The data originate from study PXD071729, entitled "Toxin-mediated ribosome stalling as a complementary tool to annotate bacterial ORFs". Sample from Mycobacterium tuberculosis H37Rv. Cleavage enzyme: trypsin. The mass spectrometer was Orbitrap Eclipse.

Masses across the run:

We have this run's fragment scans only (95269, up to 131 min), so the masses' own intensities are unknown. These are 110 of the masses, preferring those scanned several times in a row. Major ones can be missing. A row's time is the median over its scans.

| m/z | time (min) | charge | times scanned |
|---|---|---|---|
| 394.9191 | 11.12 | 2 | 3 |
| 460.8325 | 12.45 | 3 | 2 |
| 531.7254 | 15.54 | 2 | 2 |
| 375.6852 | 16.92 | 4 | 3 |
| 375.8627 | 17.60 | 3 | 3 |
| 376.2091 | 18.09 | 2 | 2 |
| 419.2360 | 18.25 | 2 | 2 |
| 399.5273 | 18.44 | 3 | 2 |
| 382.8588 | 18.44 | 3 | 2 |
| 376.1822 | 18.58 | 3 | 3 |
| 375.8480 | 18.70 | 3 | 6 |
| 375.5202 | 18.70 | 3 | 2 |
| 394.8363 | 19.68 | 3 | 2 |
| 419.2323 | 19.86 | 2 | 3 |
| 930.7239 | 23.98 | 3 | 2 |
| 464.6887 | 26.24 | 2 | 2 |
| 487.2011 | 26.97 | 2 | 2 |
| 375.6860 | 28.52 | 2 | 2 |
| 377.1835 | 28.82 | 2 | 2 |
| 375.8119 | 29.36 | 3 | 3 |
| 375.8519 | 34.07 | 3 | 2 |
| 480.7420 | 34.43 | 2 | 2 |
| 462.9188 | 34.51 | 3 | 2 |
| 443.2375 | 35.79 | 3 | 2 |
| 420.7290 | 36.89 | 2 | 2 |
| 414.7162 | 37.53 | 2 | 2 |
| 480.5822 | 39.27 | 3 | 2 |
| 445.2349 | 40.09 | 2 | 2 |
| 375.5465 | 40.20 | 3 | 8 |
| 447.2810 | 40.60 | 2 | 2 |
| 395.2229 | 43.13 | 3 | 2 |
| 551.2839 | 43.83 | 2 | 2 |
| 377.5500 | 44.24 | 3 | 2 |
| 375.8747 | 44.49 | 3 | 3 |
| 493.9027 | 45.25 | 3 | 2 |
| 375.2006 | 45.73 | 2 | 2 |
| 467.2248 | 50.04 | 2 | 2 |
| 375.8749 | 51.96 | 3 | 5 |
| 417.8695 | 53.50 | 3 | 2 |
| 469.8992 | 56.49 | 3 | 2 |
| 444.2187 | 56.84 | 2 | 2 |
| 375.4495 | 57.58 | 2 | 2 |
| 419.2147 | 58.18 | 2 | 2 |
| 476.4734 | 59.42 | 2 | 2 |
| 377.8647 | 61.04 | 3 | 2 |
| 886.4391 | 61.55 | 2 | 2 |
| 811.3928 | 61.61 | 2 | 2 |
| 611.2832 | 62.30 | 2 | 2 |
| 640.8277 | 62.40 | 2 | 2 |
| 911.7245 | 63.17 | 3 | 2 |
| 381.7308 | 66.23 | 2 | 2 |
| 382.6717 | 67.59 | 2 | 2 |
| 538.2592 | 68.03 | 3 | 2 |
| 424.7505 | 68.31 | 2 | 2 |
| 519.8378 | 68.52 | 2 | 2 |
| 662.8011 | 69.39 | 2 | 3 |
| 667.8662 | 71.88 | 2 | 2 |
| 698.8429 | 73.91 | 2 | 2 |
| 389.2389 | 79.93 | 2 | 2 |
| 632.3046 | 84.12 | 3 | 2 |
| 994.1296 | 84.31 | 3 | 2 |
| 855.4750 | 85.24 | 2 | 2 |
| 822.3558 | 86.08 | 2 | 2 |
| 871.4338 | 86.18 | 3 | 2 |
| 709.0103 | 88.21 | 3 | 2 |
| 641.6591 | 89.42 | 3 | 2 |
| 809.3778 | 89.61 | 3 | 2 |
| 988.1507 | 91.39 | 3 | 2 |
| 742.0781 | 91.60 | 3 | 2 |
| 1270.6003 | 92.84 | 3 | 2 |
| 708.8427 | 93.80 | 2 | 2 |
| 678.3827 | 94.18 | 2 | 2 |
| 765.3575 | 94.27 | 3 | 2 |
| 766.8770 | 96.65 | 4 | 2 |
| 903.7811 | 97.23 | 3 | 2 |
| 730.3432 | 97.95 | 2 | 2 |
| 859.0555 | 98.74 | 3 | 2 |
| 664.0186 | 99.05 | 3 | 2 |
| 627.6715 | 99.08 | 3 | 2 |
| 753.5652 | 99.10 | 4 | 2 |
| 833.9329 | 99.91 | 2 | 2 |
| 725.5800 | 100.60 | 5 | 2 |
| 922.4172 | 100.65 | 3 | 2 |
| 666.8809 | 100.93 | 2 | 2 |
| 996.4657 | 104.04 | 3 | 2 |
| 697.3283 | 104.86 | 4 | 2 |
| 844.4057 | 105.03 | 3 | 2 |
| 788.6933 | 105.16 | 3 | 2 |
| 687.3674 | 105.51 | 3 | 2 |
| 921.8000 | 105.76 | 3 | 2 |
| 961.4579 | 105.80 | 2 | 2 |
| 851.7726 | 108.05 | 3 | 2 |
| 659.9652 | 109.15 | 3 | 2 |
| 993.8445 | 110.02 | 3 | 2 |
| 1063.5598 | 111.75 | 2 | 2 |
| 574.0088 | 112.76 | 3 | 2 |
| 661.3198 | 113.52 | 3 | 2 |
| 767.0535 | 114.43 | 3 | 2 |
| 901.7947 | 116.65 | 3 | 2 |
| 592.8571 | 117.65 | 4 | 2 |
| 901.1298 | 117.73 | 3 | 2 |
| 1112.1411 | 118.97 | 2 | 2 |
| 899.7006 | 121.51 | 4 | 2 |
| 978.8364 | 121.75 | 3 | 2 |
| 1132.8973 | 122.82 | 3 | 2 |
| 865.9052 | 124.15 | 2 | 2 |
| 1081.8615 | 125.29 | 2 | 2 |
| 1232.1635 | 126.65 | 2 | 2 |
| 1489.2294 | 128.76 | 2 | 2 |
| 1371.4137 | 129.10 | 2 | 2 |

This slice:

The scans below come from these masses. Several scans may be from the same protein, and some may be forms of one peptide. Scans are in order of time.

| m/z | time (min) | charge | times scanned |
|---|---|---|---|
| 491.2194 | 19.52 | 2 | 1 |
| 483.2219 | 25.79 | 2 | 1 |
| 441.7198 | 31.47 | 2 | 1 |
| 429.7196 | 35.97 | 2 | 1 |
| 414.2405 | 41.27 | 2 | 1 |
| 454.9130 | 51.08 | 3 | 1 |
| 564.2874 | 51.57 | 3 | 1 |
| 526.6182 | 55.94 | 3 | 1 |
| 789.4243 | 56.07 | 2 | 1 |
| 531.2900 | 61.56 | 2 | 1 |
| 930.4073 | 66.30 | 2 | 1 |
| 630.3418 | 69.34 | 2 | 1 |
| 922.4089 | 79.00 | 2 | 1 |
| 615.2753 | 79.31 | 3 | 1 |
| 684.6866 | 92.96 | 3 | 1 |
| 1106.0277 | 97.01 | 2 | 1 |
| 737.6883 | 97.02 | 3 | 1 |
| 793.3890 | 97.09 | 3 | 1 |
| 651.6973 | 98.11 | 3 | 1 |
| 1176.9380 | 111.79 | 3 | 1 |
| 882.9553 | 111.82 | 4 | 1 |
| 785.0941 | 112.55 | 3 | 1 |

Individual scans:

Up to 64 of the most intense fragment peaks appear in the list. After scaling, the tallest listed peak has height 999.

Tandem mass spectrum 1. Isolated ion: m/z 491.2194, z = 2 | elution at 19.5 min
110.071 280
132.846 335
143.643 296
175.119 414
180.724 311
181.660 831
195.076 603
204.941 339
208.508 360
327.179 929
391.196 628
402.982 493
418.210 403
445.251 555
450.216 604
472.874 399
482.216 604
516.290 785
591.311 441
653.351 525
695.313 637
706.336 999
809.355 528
Possible sequences:
1. QM(ox)DTVESR (almost certain)
From: Uncharacterized protein Rv2219 (Rv2219, P9WLI1)
Matched peaks:
y1 175.119
y3 391.196
prec-H2O++ 482.216
y5 591.311
y6 706.336

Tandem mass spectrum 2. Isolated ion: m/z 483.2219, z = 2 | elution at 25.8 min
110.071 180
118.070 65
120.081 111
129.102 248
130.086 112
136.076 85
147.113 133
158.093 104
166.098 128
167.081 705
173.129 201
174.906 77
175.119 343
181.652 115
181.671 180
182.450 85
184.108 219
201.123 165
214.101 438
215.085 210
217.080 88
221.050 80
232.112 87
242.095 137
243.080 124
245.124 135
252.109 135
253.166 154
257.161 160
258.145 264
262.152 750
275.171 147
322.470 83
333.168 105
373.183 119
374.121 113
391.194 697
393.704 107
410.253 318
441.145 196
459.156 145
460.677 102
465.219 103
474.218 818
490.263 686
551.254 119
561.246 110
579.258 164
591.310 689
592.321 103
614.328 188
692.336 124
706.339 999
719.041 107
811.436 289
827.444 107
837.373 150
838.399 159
Against scan 1, this peptide measures about 16.00 Da lighter. The peaks in common include scan 1's y1, y3, y5 and y6.
Possible sequences:
1. QMDTVESR (almost certain)
From: Uncharacterized protein Rv2219 (Rv2219, P9WLI1)
Matched peaks:
y1-NH3 158.093
internal TV-CO 173.129
y1 175.119
internal TV 201.123
internal DT 217.080
a2 232.112
b2-H2O 242.095
b2-NH3 243.080
y2-NH3 245.124
y2 262.152
y3-H2O 373.183
y3 391.194
b4-NH3 459.156
prec-H2O++ 474.218
y4 490.263
y5 591.310
y6 706.339
y7 837.373

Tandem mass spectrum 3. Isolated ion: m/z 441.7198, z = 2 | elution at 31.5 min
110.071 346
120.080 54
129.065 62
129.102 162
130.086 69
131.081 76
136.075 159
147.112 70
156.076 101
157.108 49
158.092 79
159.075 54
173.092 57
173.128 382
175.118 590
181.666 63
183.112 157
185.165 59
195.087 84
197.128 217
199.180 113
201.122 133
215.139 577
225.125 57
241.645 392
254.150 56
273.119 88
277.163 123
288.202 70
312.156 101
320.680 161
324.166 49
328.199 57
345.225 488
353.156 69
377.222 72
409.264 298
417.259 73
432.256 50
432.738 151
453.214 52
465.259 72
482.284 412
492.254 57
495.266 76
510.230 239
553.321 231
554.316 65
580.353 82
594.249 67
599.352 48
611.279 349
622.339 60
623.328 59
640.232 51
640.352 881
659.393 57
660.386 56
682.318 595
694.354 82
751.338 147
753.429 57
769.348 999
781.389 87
Possible sequences:
1. ISATGYDR (almost certain)
From: Conserved protein (Rv0310c, O07237)
Matched peaks:
imm Y 136.075
y1-H2O 157.108
y1-NH3 158.092
a2 173.128
y1 175.118
b2-H2O 183.112
b2 201.122
b3-H2O 254.150
y2-NH3 273.119
y3 453.214
y4 510.230
y5-NH3 594.249
y5 611.279
y6 682.318
y7-H2O 751.338
y7 769.348

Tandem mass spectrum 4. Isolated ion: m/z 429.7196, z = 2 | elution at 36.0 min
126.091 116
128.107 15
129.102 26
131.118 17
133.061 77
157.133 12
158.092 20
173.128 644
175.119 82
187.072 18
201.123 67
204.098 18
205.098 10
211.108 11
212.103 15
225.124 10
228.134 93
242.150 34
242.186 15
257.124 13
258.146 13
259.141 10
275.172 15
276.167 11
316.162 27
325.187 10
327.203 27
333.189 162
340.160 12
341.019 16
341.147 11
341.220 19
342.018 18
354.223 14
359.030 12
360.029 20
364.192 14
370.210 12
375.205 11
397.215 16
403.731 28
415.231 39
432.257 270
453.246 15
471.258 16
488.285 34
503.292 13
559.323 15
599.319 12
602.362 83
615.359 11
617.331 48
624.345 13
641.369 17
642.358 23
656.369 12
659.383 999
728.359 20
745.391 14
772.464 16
Possible sequences:
1. SDPADVVR (more likely than not)
From: Probable short-chain dehydrogenase/reductase (Rv3174, O53324), if the peptide is right
Matched peaks:
y1-NH3 158.092
y1 175.119
y4-NH3 471.258
y4 488.285
y5 559.323
y6 656.369

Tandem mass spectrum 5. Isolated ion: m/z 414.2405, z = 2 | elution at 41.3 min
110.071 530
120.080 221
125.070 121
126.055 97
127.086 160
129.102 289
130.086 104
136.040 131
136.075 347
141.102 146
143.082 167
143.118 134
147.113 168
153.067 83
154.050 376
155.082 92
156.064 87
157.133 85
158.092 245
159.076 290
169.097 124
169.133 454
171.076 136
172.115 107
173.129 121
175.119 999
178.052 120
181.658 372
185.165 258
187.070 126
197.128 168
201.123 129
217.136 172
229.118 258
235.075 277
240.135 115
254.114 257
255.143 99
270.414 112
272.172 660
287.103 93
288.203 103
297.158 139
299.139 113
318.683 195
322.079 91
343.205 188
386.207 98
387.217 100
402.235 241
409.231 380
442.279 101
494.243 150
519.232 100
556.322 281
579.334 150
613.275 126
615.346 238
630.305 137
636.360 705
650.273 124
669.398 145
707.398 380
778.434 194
Possible sequences:
1. ASLNVPAR (almost certain)
From: Probable short-chain dehydrogenase/reductase (Rv3174, O53324)
Matched peaks:
y1-NH3 158.092
b2 159.076
y1 175.119
y3 343.205
b4 386.207
y4 442.279
y5 556.322
y6 669.398
Probably co-isolated: SM(ox)IDAAGGLHPR, 3+, precursor 414.21. Ions: b2 235.075, y2 272.172, y3 409.231, y5 579.334, y6 636.360, y7 707.398, y8 778.434

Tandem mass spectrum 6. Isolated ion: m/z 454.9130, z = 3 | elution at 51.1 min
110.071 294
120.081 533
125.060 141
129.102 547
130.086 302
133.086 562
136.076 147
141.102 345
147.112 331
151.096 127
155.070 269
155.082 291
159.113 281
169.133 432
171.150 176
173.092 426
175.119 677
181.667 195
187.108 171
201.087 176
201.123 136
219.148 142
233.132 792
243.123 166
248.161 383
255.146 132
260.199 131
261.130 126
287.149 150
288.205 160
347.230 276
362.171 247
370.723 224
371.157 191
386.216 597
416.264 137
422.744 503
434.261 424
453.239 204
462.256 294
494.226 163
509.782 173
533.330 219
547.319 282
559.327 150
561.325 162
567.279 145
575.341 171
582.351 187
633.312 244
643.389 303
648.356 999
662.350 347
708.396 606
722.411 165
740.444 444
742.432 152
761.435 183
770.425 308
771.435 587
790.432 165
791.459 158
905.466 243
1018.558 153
Possible sequences:
1. ASSVLDKDTSALR (highly likely)
From: Probable short-chain dehydrogenase/reductase (Rv3174, O53324)
Matched peaks:
y1 175.119
y2 288.205
y8++ 453.239
y9++ 509.782
y5 547.319
y6 662.350
y7 790.432
y8 905.466
y9 1018.558
Probably co-isolated: M(ox)IDVSSIK, 2+, precursor 454.74. Ions: y1 147.112, y2 260.199, b2 261.130, y3 347.230, y4 434.261, y5 533.330, y6 648.356

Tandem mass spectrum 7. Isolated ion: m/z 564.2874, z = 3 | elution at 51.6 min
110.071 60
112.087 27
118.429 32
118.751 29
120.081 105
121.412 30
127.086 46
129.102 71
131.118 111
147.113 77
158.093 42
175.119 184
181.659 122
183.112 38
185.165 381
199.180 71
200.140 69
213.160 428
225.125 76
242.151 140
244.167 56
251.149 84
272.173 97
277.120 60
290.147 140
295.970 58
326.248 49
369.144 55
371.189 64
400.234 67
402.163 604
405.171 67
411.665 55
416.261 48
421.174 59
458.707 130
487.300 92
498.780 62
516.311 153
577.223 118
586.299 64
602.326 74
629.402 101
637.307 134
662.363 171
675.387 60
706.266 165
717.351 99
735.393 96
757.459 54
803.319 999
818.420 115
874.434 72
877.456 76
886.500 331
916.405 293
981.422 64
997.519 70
Possible sequences: unassigned
Some peaks fit a peptide that may have been co-isolated: IVLPEGDDDR, 2+, precursor 564.78. Ions: y1 175.119, b2 213.160, y2 290.147, y3 405.171, y5 577.223, y6 706.266, y7 803.319, y8 916.405

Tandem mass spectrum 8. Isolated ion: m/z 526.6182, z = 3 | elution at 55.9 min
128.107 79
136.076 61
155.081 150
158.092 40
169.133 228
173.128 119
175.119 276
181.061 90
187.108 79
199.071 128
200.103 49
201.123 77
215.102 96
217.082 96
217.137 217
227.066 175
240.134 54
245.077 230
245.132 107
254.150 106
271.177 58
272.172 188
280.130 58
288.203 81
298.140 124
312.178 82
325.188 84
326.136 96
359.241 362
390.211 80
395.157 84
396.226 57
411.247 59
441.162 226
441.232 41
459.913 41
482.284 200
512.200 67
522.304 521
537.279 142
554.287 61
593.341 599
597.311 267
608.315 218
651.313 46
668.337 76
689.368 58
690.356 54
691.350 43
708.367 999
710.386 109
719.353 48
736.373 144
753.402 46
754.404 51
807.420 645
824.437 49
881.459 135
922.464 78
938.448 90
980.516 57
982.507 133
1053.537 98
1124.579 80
Possible sequences:
1. VTPGVAATGNLDAVHR (almost certain)
From: Uncharacterized protein Rv2219 (Rv2219, P9WLI1)
Matched peaks:
y1-NH3 158.092
a2 173.128
y1 175.119
b2 201.123
internal PGV 254.150
y2 312.178
internal PGVA 325.188
internal PGVAA 396.226
y3 411.247
y8++ 441.232
y14+++ 459.913
y4 482.284
y5 597.311
y14++ 689.368
b9 754.404
y7 824.437
y8 881.459
y9 982.507
y10 1053.537
y11 1124.579
Probably co-isolated: EDVDAYALR, 2+, precursor 526.26. Ions: b2 245.077, y2 288.203, y3 359.241, y4 522.304, y5 593.341, y6 708.367, y8 922.464

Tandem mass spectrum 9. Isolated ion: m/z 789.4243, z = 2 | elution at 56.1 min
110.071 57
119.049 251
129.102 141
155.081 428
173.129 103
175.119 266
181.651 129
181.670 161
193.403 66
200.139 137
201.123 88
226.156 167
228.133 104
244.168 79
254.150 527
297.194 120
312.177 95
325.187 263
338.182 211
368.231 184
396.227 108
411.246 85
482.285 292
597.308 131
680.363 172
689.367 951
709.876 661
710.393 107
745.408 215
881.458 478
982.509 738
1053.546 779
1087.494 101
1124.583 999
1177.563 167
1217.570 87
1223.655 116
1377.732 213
Same neutral mass as scan 8, in a different charge state and at about the same time. Recurring here: that scan's y3, y4, y5, y8, y9, y10, y11 and y14++.
Possible sequences:
1. VTPGVAATGNLDAVHR (almost certain)
From: Uncharacterized protein Rv2219 (Rv2219, P9WLI1)
Matched peaks:
imm H 110.071
internal PG 155.081
a2 173.129
y1 175.119
internal NL-CO 200.139
b2 201.123
internal NL 228.133
internal PGV 254.150
y2 312.177
internal PGVA 325.187
internal PGVAA 396.227
y3 411.246
y4 482.285
y5 597.308
y14-H2O++ 680.363
y14++ 689.367
y6 710.393
y8 881.458
y9 982.509
y10 1053.546
y11 1124.583
y12 1223.655
y14 1377.732

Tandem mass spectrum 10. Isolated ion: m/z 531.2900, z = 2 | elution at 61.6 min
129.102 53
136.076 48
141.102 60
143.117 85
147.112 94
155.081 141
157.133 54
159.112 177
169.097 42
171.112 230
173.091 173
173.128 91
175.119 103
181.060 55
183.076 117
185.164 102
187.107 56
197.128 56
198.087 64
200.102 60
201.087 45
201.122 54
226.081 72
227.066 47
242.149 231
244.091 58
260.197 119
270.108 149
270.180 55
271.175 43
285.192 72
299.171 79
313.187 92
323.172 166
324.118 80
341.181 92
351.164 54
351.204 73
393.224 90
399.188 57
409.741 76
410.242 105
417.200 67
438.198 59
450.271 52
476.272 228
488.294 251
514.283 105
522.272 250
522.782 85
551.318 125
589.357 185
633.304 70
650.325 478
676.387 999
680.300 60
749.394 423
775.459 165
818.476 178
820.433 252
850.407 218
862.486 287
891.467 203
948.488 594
Possible sequences:
1. IGAAVQEAFR (almost certain)
From: L-asparaginase (ansA, P9WPX5)
Matched peaks:
a2 143.117
b2 171.112
y1 175.119
internal GAA 200.102
b3 242.149
a4 285.192
internal AVQ 299.171
b4 313.187
y3 393.224
prec-NH3++ 522.782
y5-NH3 633.304
y5 650.325
y6 749.394
y7 820.433
y8 891.467
y9 948.488

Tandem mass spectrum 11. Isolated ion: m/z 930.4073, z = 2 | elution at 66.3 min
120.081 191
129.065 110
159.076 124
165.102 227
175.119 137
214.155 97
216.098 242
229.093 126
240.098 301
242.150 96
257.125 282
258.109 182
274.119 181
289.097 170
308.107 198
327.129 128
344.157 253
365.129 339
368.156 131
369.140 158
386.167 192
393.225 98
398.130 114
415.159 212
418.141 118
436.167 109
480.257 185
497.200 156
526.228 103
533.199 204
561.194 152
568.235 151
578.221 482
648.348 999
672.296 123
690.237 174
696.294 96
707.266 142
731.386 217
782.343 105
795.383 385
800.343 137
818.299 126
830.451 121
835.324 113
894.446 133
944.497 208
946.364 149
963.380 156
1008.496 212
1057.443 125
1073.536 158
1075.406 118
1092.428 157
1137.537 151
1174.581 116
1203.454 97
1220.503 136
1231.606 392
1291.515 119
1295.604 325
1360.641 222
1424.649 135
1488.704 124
Possible sequences:
1. FC(cam)GAEGTENVM(ox)PASAFR (almost certain)
From: Thiol peroxidase (tpx, P9WG35)
Matched peaks:
imm F 120.081
y1 175.119
internal GAE-H2O 240.098
internal GAE 258.109
internal C(cam)GA 289.097
b2 308.107
b3 365.129
y3 393.225
internal C(cam)GAE 418.141
b4 436.167
y4 480.257
y6 648.348
y7-CH4SO 731.386
y7 795.383
y8-CH4SO 830.451
y8 894.446
y9-CH4SO 944.497
y9 1008.496
y10-CH4SO 1073.536
y10 1137.537
y11-CH4SO 1174.581
y12-CH4SO 1231.606
b12-H2O 1291.515
y12 1295.604
y13 1424.649
y15-CH4SO 1488.704

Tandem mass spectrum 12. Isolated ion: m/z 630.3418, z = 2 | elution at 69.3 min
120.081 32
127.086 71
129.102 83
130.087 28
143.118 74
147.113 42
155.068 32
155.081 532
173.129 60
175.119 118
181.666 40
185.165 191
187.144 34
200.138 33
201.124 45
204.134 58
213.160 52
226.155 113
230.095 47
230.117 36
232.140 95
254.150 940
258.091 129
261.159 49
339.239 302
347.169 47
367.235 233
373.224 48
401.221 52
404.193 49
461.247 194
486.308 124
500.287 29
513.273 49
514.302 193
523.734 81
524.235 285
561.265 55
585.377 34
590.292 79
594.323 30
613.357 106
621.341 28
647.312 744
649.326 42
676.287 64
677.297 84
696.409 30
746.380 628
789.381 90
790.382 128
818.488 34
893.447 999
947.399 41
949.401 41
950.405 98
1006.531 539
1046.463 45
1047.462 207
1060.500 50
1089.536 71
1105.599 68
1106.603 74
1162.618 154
Possible sequences:
1. PGVIFVGEGSAAR (almost certain)
From: Uncharacterized protein Rv2219 (Rv2219, P9WLI1)
Matched peaks:
imm F 120.081
a2 127.086
b2 155.081
y1 175.119
internal VI-CO 185.165
internal VI 213.160
a3 226.155
b3 254.150
internal IF 261.159
a4 339.239
b4 367.235
y5 461.247
a5 486.308
b5 514.302
y6 590.292
prec-H2O++ 621.341
y7 647.312
y8 746.380
y9 893.447
y10 1006.531
y11 1105.599
y11 isotope 1106.603
y12 1162.618

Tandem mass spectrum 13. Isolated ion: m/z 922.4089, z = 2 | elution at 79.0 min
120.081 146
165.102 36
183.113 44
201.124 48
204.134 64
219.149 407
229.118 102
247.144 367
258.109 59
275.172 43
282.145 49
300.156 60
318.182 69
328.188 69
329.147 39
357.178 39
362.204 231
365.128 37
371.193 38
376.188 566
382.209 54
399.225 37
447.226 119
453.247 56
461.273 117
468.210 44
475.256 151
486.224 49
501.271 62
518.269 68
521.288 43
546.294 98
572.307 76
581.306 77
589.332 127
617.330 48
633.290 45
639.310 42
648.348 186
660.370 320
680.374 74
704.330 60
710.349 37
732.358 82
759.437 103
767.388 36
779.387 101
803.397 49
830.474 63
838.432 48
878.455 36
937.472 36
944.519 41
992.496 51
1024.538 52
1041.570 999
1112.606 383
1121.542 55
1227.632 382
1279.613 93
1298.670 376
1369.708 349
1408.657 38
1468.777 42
Compared with scan 11, the neutral mass is about 16.00 Da lighter. Recurring here: that scan's b3 and y6. Moved by the same mass: that scan's y7 to 779.387, y8 to 878.455, y9 to 992.496, y10 to 1121.542, y12 to 1279.613.
Possible sequences:
1. FC(cam)GAEGTENVMPASAFR (highly likely)
From: Thiol peroxidase (tpx, P9WG35)
Matched peaks:
imm F 120.081
b3 365.128
y6 648.348
y7 779.387
y8 878.455
y9 992.496
y10 1121.542
y12 1279.613
y13 1408.657
Probably co-isolated: FVEVAADAPNAVAQVSAGK, 2+, precursor 922.48. Ions: y2 204.134, b2 247.144, y3 275.172, y4 362.204, b3 376.188, y5 461.273, b4 475.256, b5 546.294, y6 589.332, b6 617.330, y7 660.370, b7 732.358, y8 759.437, b8 803.397, y9 830.474, y10 944.519, y11 1041.570, y12 1112.606, y13 1227.632, y14 1298.670, y15 1369.708, y16 1468.777

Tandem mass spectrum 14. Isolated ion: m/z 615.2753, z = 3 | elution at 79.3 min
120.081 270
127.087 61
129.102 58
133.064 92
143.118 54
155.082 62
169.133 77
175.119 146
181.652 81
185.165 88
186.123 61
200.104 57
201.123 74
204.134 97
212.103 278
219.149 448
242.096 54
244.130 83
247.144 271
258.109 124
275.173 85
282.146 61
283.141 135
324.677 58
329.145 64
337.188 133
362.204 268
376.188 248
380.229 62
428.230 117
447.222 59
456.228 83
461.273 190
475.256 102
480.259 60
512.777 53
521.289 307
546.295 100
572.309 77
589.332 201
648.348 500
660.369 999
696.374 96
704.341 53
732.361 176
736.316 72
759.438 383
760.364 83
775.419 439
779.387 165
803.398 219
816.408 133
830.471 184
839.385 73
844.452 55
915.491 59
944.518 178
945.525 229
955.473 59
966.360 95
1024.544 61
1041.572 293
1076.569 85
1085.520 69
Compared with scan 11, the neutral mass is about 16.00 Da lighter. The peaks in common include scan 11's y1, y4 and y6. Moved by the same mass: that scan's y7 to 779.387.
Possible sequences:
1. FC(cam)GAEGTENVMPASAFR (highly likely)
From: Thiol peroxidase (tpx, P9WG35)
Matched peaks:
imm F 120.081
y1 175.119
y6++ 324.677
y4 480.259
y6 648.348
y7 779.387
b9 966.360
Probably co-isolated: FVEVAADAPNAVAQVSAGK, 3+, precursor 615.32. Ions: y2 204.134, b2 247.144, y3 275.173, y4 362.204, b3 376.188, y5 461.273, b4 475.256, b5 546.295, y6 589.332, y7 660.369, b7 732.361, y8 759.438, b8 803.398, y9 830.471, y10 944.518, y11 1041.572, b11 1085.520

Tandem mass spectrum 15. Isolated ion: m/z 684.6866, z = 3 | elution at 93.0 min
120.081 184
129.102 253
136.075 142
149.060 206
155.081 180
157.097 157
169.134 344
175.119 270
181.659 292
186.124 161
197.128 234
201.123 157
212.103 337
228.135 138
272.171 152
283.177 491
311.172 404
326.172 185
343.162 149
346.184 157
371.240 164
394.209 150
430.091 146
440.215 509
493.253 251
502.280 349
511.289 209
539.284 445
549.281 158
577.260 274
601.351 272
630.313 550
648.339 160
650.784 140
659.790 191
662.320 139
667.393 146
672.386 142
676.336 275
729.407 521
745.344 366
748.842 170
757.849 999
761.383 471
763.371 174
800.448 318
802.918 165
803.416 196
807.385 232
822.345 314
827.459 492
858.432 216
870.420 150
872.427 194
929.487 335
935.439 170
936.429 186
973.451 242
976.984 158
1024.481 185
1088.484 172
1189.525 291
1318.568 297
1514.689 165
Possible sequences:
1. VGAGYGPGHDLVEAGAVMVPR (highly likely)
From: L-asparaginase (ansA, P9WPX5)
Matched peaks:
a2 129.102
imm Y 136.075
b2 157.097
y1 175.119
y3++ 186.124
internal GPG 212.103
b3 228.135
y2 272.171
y3 371.240
y4 502.280
y5 601.351
b14++ 662.320
y6 672.386
y7 729.407
y8 800.448
y16++ 802.918
y16++ isotope 803.416
y9 929.487
y20++ 976.984
b11 1024.481

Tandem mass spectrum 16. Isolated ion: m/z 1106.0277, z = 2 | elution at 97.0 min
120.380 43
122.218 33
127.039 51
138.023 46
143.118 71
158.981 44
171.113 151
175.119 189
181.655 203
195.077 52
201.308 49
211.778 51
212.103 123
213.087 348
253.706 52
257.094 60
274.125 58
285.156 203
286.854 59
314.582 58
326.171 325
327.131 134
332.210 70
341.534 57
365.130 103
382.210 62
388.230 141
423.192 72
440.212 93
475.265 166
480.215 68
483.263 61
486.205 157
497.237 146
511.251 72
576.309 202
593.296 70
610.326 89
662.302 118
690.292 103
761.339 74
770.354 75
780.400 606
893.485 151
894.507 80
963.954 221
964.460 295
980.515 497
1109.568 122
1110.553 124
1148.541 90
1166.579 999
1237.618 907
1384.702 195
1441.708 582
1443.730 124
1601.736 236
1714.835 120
Possible sequences:
1. VANPDLC(cam)GFAGESLGFTSGGVR (almost certain)
From: L-asparaginase (ansA, P9WPX5)
Matched peaks:
a2 143.118
b2 171.113
y1 175.119
internal NP 212.103
internal PD 213.087
b3 285.156
internal PDL 326.171
internal NPD 327.131
internal C(cam)GF 365.130
b4 382.210
y4 388.230
internal NPDL 440.212
y5 475.265
b5-NH3 480.215
internal PDLC(cam) 486.205
b5 497.237
y6 576.309
b6-NH3 593.296
b6 610.326
internal PDLC(cam)GF 690.292
b7 770.354
y8 780.400
y9 893.485
y19++ 963.954
y19++ isotope 964.460
y10 980.515
y11 1109.568
y12 1166.579
y13 1237.618
y14 1384.702
y15 1441.708
y16 1601.736
y17 1714.835

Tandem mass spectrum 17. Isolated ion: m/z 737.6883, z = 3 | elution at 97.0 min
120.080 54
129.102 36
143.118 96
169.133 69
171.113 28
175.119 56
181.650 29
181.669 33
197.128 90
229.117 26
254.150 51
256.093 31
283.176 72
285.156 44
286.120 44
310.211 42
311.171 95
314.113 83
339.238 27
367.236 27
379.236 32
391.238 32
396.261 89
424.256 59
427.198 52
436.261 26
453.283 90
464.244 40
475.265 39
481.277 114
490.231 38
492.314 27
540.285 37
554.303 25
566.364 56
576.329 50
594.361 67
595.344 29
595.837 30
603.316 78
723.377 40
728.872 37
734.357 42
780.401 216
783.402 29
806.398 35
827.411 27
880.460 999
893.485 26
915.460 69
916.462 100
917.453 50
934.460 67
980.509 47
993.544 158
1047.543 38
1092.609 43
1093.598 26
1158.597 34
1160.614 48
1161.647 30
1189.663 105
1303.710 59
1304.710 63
Same neutral mass as scan 16, at another charge and at about the same time. Recurring here: scan 16's b2, b3, y1, y5, y8, y9 and y10.
Possible sequences:
1. VANPDLC(cam)GFAGESLGFTSGGVR (highly likely)
From: L-asparaginase (ansA, P9WPX5)
Matched peaks:
imm F 120.080
a2 143.118
b2 171.113
y1 175.119
b3 285.156
y5 475.265
y7 723.377
y8 780.401
y9 893.485
y10 980.509

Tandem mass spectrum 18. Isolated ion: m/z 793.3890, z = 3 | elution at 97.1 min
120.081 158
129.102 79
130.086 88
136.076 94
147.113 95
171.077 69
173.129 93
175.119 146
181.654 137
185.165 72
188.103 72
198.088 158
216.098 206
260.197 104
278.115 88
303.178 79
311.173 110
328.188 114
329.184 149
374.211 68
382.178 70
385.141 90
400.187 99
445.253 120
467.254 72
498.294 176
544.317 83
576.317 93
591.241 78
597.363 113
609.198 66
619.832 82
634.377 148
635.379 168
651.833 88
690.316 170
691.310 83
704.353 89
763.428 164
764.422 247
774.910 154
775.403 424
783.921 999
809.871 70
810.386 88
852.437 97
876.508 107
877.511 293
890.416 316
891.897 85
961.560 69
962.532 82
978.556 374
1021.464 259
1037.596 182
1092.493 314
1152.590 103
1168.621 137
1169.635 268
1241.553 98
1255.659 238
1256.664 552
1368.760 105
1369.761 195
Possible sequences:
1. VDIVAVYPGSDAVAMDAC(cam)VAAGAR (almost certain)
From: L-asparaginase (ansA, P9WPX5)
Matched peaks:
imm Y 136.076
y1 175.119
y3 303.178
b3 328.188
y4 374.211
y5 445.253
b5 498.294
y6 544.317
b6 597.363
y7 704.353
y17++ 809.871
y9 890.416
y10 1021.464
y11 1092.493

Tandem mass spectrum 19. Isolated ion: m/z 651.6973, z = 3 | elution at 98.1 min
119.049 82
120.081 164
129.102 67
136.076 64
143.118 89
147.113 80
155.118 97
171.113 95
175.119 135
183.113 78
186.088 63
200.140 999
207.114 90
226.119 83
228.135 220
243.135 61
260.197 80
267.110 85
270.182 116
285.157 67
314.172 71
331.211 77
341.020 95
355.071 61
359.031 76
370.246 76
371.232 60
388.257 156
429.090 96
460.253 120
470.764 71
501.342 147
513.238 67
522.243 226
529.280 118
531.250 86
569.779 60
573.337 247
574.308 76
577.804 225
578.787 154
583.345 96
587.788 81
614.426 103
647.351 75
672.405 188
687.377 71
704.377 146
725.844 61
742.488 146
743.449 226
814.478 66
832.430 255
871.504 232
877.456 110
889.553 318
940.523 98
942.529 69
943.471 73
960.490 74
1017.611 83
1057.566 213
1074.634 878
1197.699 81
Possible sequences:
1. AVVLEALGSGNAGAAVIEGVR (almost certain)
From: L-asparaginase (ansA, P9WPX5)
Matched peaks:
a2 143.118
b2 171.113
y1 175.119
b3 270.182
y3 331.211
y4 460.253
y5 573.337
b6 583.345
y6 672.405
y7 743.449
y8 814.478
y9 871.504
y10 942.529
Probably co-isolated: NIGQFQLIQLK, 2+, precursor 651.38. Ions: y1 147.113, b2 228.135, y2 260.197, b3 285.157, y3 388.257, y4 501.342, y5 614.426, y6 742.488, y7 889.553, y8 1017.611, y9 1074.634

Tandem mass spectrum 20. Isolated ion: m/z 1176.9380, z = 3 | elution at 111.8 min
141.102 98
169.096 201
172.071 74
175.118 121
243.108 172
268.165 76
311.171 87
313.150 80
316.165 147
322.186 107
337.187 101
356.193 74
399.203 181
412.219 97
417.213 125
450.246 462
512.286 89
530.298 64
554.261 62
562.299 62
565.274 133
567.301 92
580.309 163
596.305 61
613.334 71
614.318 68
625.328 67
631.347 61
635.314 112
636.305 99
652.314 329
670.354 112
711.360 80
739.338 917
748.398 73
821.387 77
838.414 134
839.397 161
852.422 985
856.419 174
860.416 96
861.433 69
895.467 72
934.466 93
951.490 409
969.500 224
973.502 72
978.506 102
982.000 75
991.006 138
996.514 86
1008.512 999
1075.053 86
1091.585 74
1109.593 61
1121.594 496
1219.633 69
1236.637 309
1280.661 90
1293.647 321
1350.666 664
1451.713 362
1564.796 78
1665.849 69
Possible sequences:
1. GNAINTVGELPAVGSPAPAFTLTGGDLGVISSDQFR (almost certain)
From: Thiol peroxidase (tpx, P9WG35)
Matched peaks:
internal PA-CO 141.102
internal PA 169.096
b2 172.071
y1 175.118
b3 243.108
internal PAV 268.165
internal GSPA 313.150
internal PAF 316.165
y2 322.186
internal PAPA 337.187
b4 356.193
internal PAVGS 412.219
internal PAFT 417.213
y3 450.246
internal PAFTL 530.298
b6-NH3 554.261
y4 565.274
internal PAFTLT 631.347
b7 670.354
y6 739.338
b9-H2O 838.414
b9-NH3 839.397
y7 852.422
b9 856.419
y8-NH3 934.466
y8 951.490
b10 969.500
y19-H2O++ 982.000
y19++ 991.006
y9 1008.512
y21++ 1075.053
y10 1121.594
b13-NH3 1219.633
y26++ 1280.661
y12 1293.647
y13 1350.666
y14 1451.713
y15 1564.796
y16 1665.849

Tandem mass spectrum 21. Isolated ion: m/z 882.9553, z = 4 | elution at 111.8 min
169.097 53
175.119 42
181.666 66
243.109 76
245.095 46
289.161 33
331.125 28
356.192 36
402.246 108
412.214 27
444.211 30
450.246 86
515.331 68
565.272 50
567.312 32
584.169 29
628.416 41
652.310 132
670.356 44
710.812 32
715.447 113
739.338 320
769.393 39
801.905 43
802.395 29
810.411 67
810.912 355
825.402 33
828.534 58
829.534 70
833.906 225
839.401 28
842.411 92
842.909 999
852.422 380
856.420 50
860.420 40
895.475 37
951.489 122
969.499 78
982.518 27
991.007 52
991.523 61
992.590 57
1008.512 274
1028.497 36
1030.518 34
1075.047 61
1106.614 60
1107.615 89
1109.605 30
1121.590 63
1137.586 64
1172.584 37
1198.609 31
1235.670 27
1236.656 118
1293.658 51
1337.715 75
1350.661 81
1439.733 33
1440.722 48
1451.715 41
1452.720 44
Same neutral mass as scan 20, in a different charge state and at about the same time. Recurring here: that scan's y7, y8, y9, y10, y13, y14, y19++ and y21++.
Possible sequences:
1. GNAINTVGELPAVGSPAPAFTLTGGDLGVISSDQFR (almost certain)
From: Thiol peroxidase (tpx, P9WG35)
Matched peaks:
y1 175.119
b3 243.109
internal SDQ 331.125
b4 356.192
y3 450.246
y4 565.272
y5 652.310
b7 670.356
y6 739.338
b9-NH3 839.401
y7 852.422
b9 856.420
y8 951.489
b10 969.499
y19++ 991.007
y9 1008.512
y21++ 1075.047
y10 1121.590
b12 1137.586
b13 1236.656
y13 1350.661
y14 1451.715
y14 isotope 1452.720

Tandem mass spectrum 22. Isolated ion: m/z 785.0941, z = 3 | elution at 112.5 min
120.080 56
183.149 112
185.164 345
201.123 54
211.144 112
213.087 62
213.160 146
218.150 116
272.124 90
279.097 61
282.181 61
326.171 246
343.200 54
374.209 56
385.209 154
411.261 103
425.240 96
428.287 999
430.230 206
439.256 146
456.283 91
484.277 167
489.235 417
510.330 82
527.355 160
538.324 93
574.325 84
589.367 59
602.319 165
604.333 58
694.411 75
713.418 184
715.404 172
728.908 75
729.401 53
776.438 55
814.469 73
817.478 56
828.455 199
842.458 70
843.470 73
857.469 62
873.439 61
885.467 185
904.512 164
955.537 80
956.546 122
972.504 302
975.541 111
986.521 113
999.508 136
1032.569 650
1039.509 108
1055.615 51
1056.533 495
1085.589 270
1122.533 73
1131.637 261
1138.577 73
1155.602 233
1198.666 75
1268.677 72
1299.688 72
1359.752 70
Possible sequences:
1. LVGDVPIYDIIVGNGDGEVPLAK (almost certain)
From: Uncharacterized protein Rv2219 (Rv2219, P9WLI1)
Matched peaks:
internal PI-CO 183.149
a2 185.164
y2-NH3 201.123
internal PI 211.144
b2 213.160
y2 218.150
internal VGD 272.124
internal YD 279.097
internal PLA 282.181
internal EVP 326.171
internal PIY 374.209
b4 385.209
y4-NH3 411.261
internal DVPI 425.240
y4 428.287
internal EVPL 439.256
a5 456.283
b5 484.277
internal PIYD 489.235
y5-NH3 510.330
y5 527.355
internal PIYDI 602.319
b7 694.411
y7 713.418
internal PIYDII 715.404
b8 857.469
y9 885.467
b9 972.504
y10 999.508
y11-NH3 1039.509
y11 1056.533
b10 1085.589
y12-NH3 1138.577
y12 1155.602
b11 1198.666
y13 1268.677

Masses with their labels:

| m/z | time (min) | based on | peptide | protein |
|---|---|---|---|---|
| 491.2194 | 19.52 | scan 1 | QM(ox)DTVESR | Rv2219 |
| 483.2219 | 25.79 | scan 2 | QMDTVESR | Rv2219 |
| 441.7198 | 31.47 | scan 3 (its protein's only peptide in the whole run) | ISATGYDR | Conserved protein (O07237) (rests on one peptide) |
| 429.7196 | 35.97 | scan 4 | SDPADVVR (uncertain) | Probable short-chain dehydrogenase/reductase (O53324), if the peptide is right |
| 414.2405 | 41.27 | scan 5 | ASLNVPAR | Probable short-chain dehydrogenase/reductase (O53324) |
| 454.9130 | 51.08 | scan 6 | ASSVLDKDTSALR | Probable short-chain dehydrogenase/reductase (O53324) |
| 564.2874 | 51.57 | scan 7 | unknown | - |
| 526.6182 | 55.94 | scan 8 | VTPGVAATGNLDAVHR | Rv2219 |
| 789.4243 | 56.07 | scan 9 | VTPGVAATGNLDAVHR | Rv2219 |
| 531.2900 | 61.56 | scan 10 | IGAAVQEAFR | ansA |
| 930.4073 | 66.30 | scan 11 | FC(cam)GAEGTENVM(ox)PASAFR | tpx |
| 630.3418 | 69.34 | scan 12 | PGVIFVGEGSAAR | Rv2219 |
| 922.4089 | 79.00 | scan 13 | FC(cam)GAEGTENVMPASAFR | tpx |
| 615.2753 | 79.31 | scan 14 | FC(cam)GAEGTENVMPASAFR | tpx |
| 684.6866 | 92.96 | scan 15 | VGAGYGPGHDLVEAGAVMVPR | ansA |
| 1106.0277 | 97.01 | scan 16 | VANPDLC(cam)GFAGESLGFTSGGVR | ansA |
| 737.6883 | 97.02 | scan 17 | VANPDLC(cam)GFAGESLGFTSGGVR | ansA |
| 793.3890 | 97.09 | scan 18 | VDIVAVYPGSDAVAMDAC(cam)VAAGAR | ansA |
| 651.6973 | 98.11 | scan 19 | AVVLEALGSGNAGAAVIEGVR | ansA |
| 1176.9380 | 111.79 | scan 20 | GNAINTVGELPAVGSPAPAFTLTGGDLGVISSDQFR | tpx |
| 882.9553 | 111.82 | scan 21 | GNAINTVGELPAVGSPAPAFTLTGGDLGVISSDQFR | tpx |
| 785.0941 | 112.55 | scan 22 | LVGDVPIYDIIVGNGDGEVPLAK | Rv2219 |

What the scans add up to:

- Scans 1, 2, 8, 9, 12 and 22: 4 peptides of Uncharacterized protein Rv2219 (Rv2219, P9WLI1). These scans cover residues 124-139, 144-156, 171-193 and 209-216 of its 250 residues.
- Scans 5 and 6: 2 peptides of Probable short-chain dehydrogenase/reductase (Rv3174, O53324). These scans cover residues 86-98 and 219-226 of its 235 residues. Scan 4 may belong here too.
- Scans 10, 15, 16, 17, 18 and 19: 5 peptides of L-asparaginase (ansA, P9WPX5). These scans cover residues 63-72, 158-179, 200-244 and 267-287 of its 315 residues.
- Scans 11, 13, 14, 20 and 21: 2 peptides of Thiol peroxidase (tpx, P9WG35). These scans cover residues 8-43 and 92-108 of its 165 residues.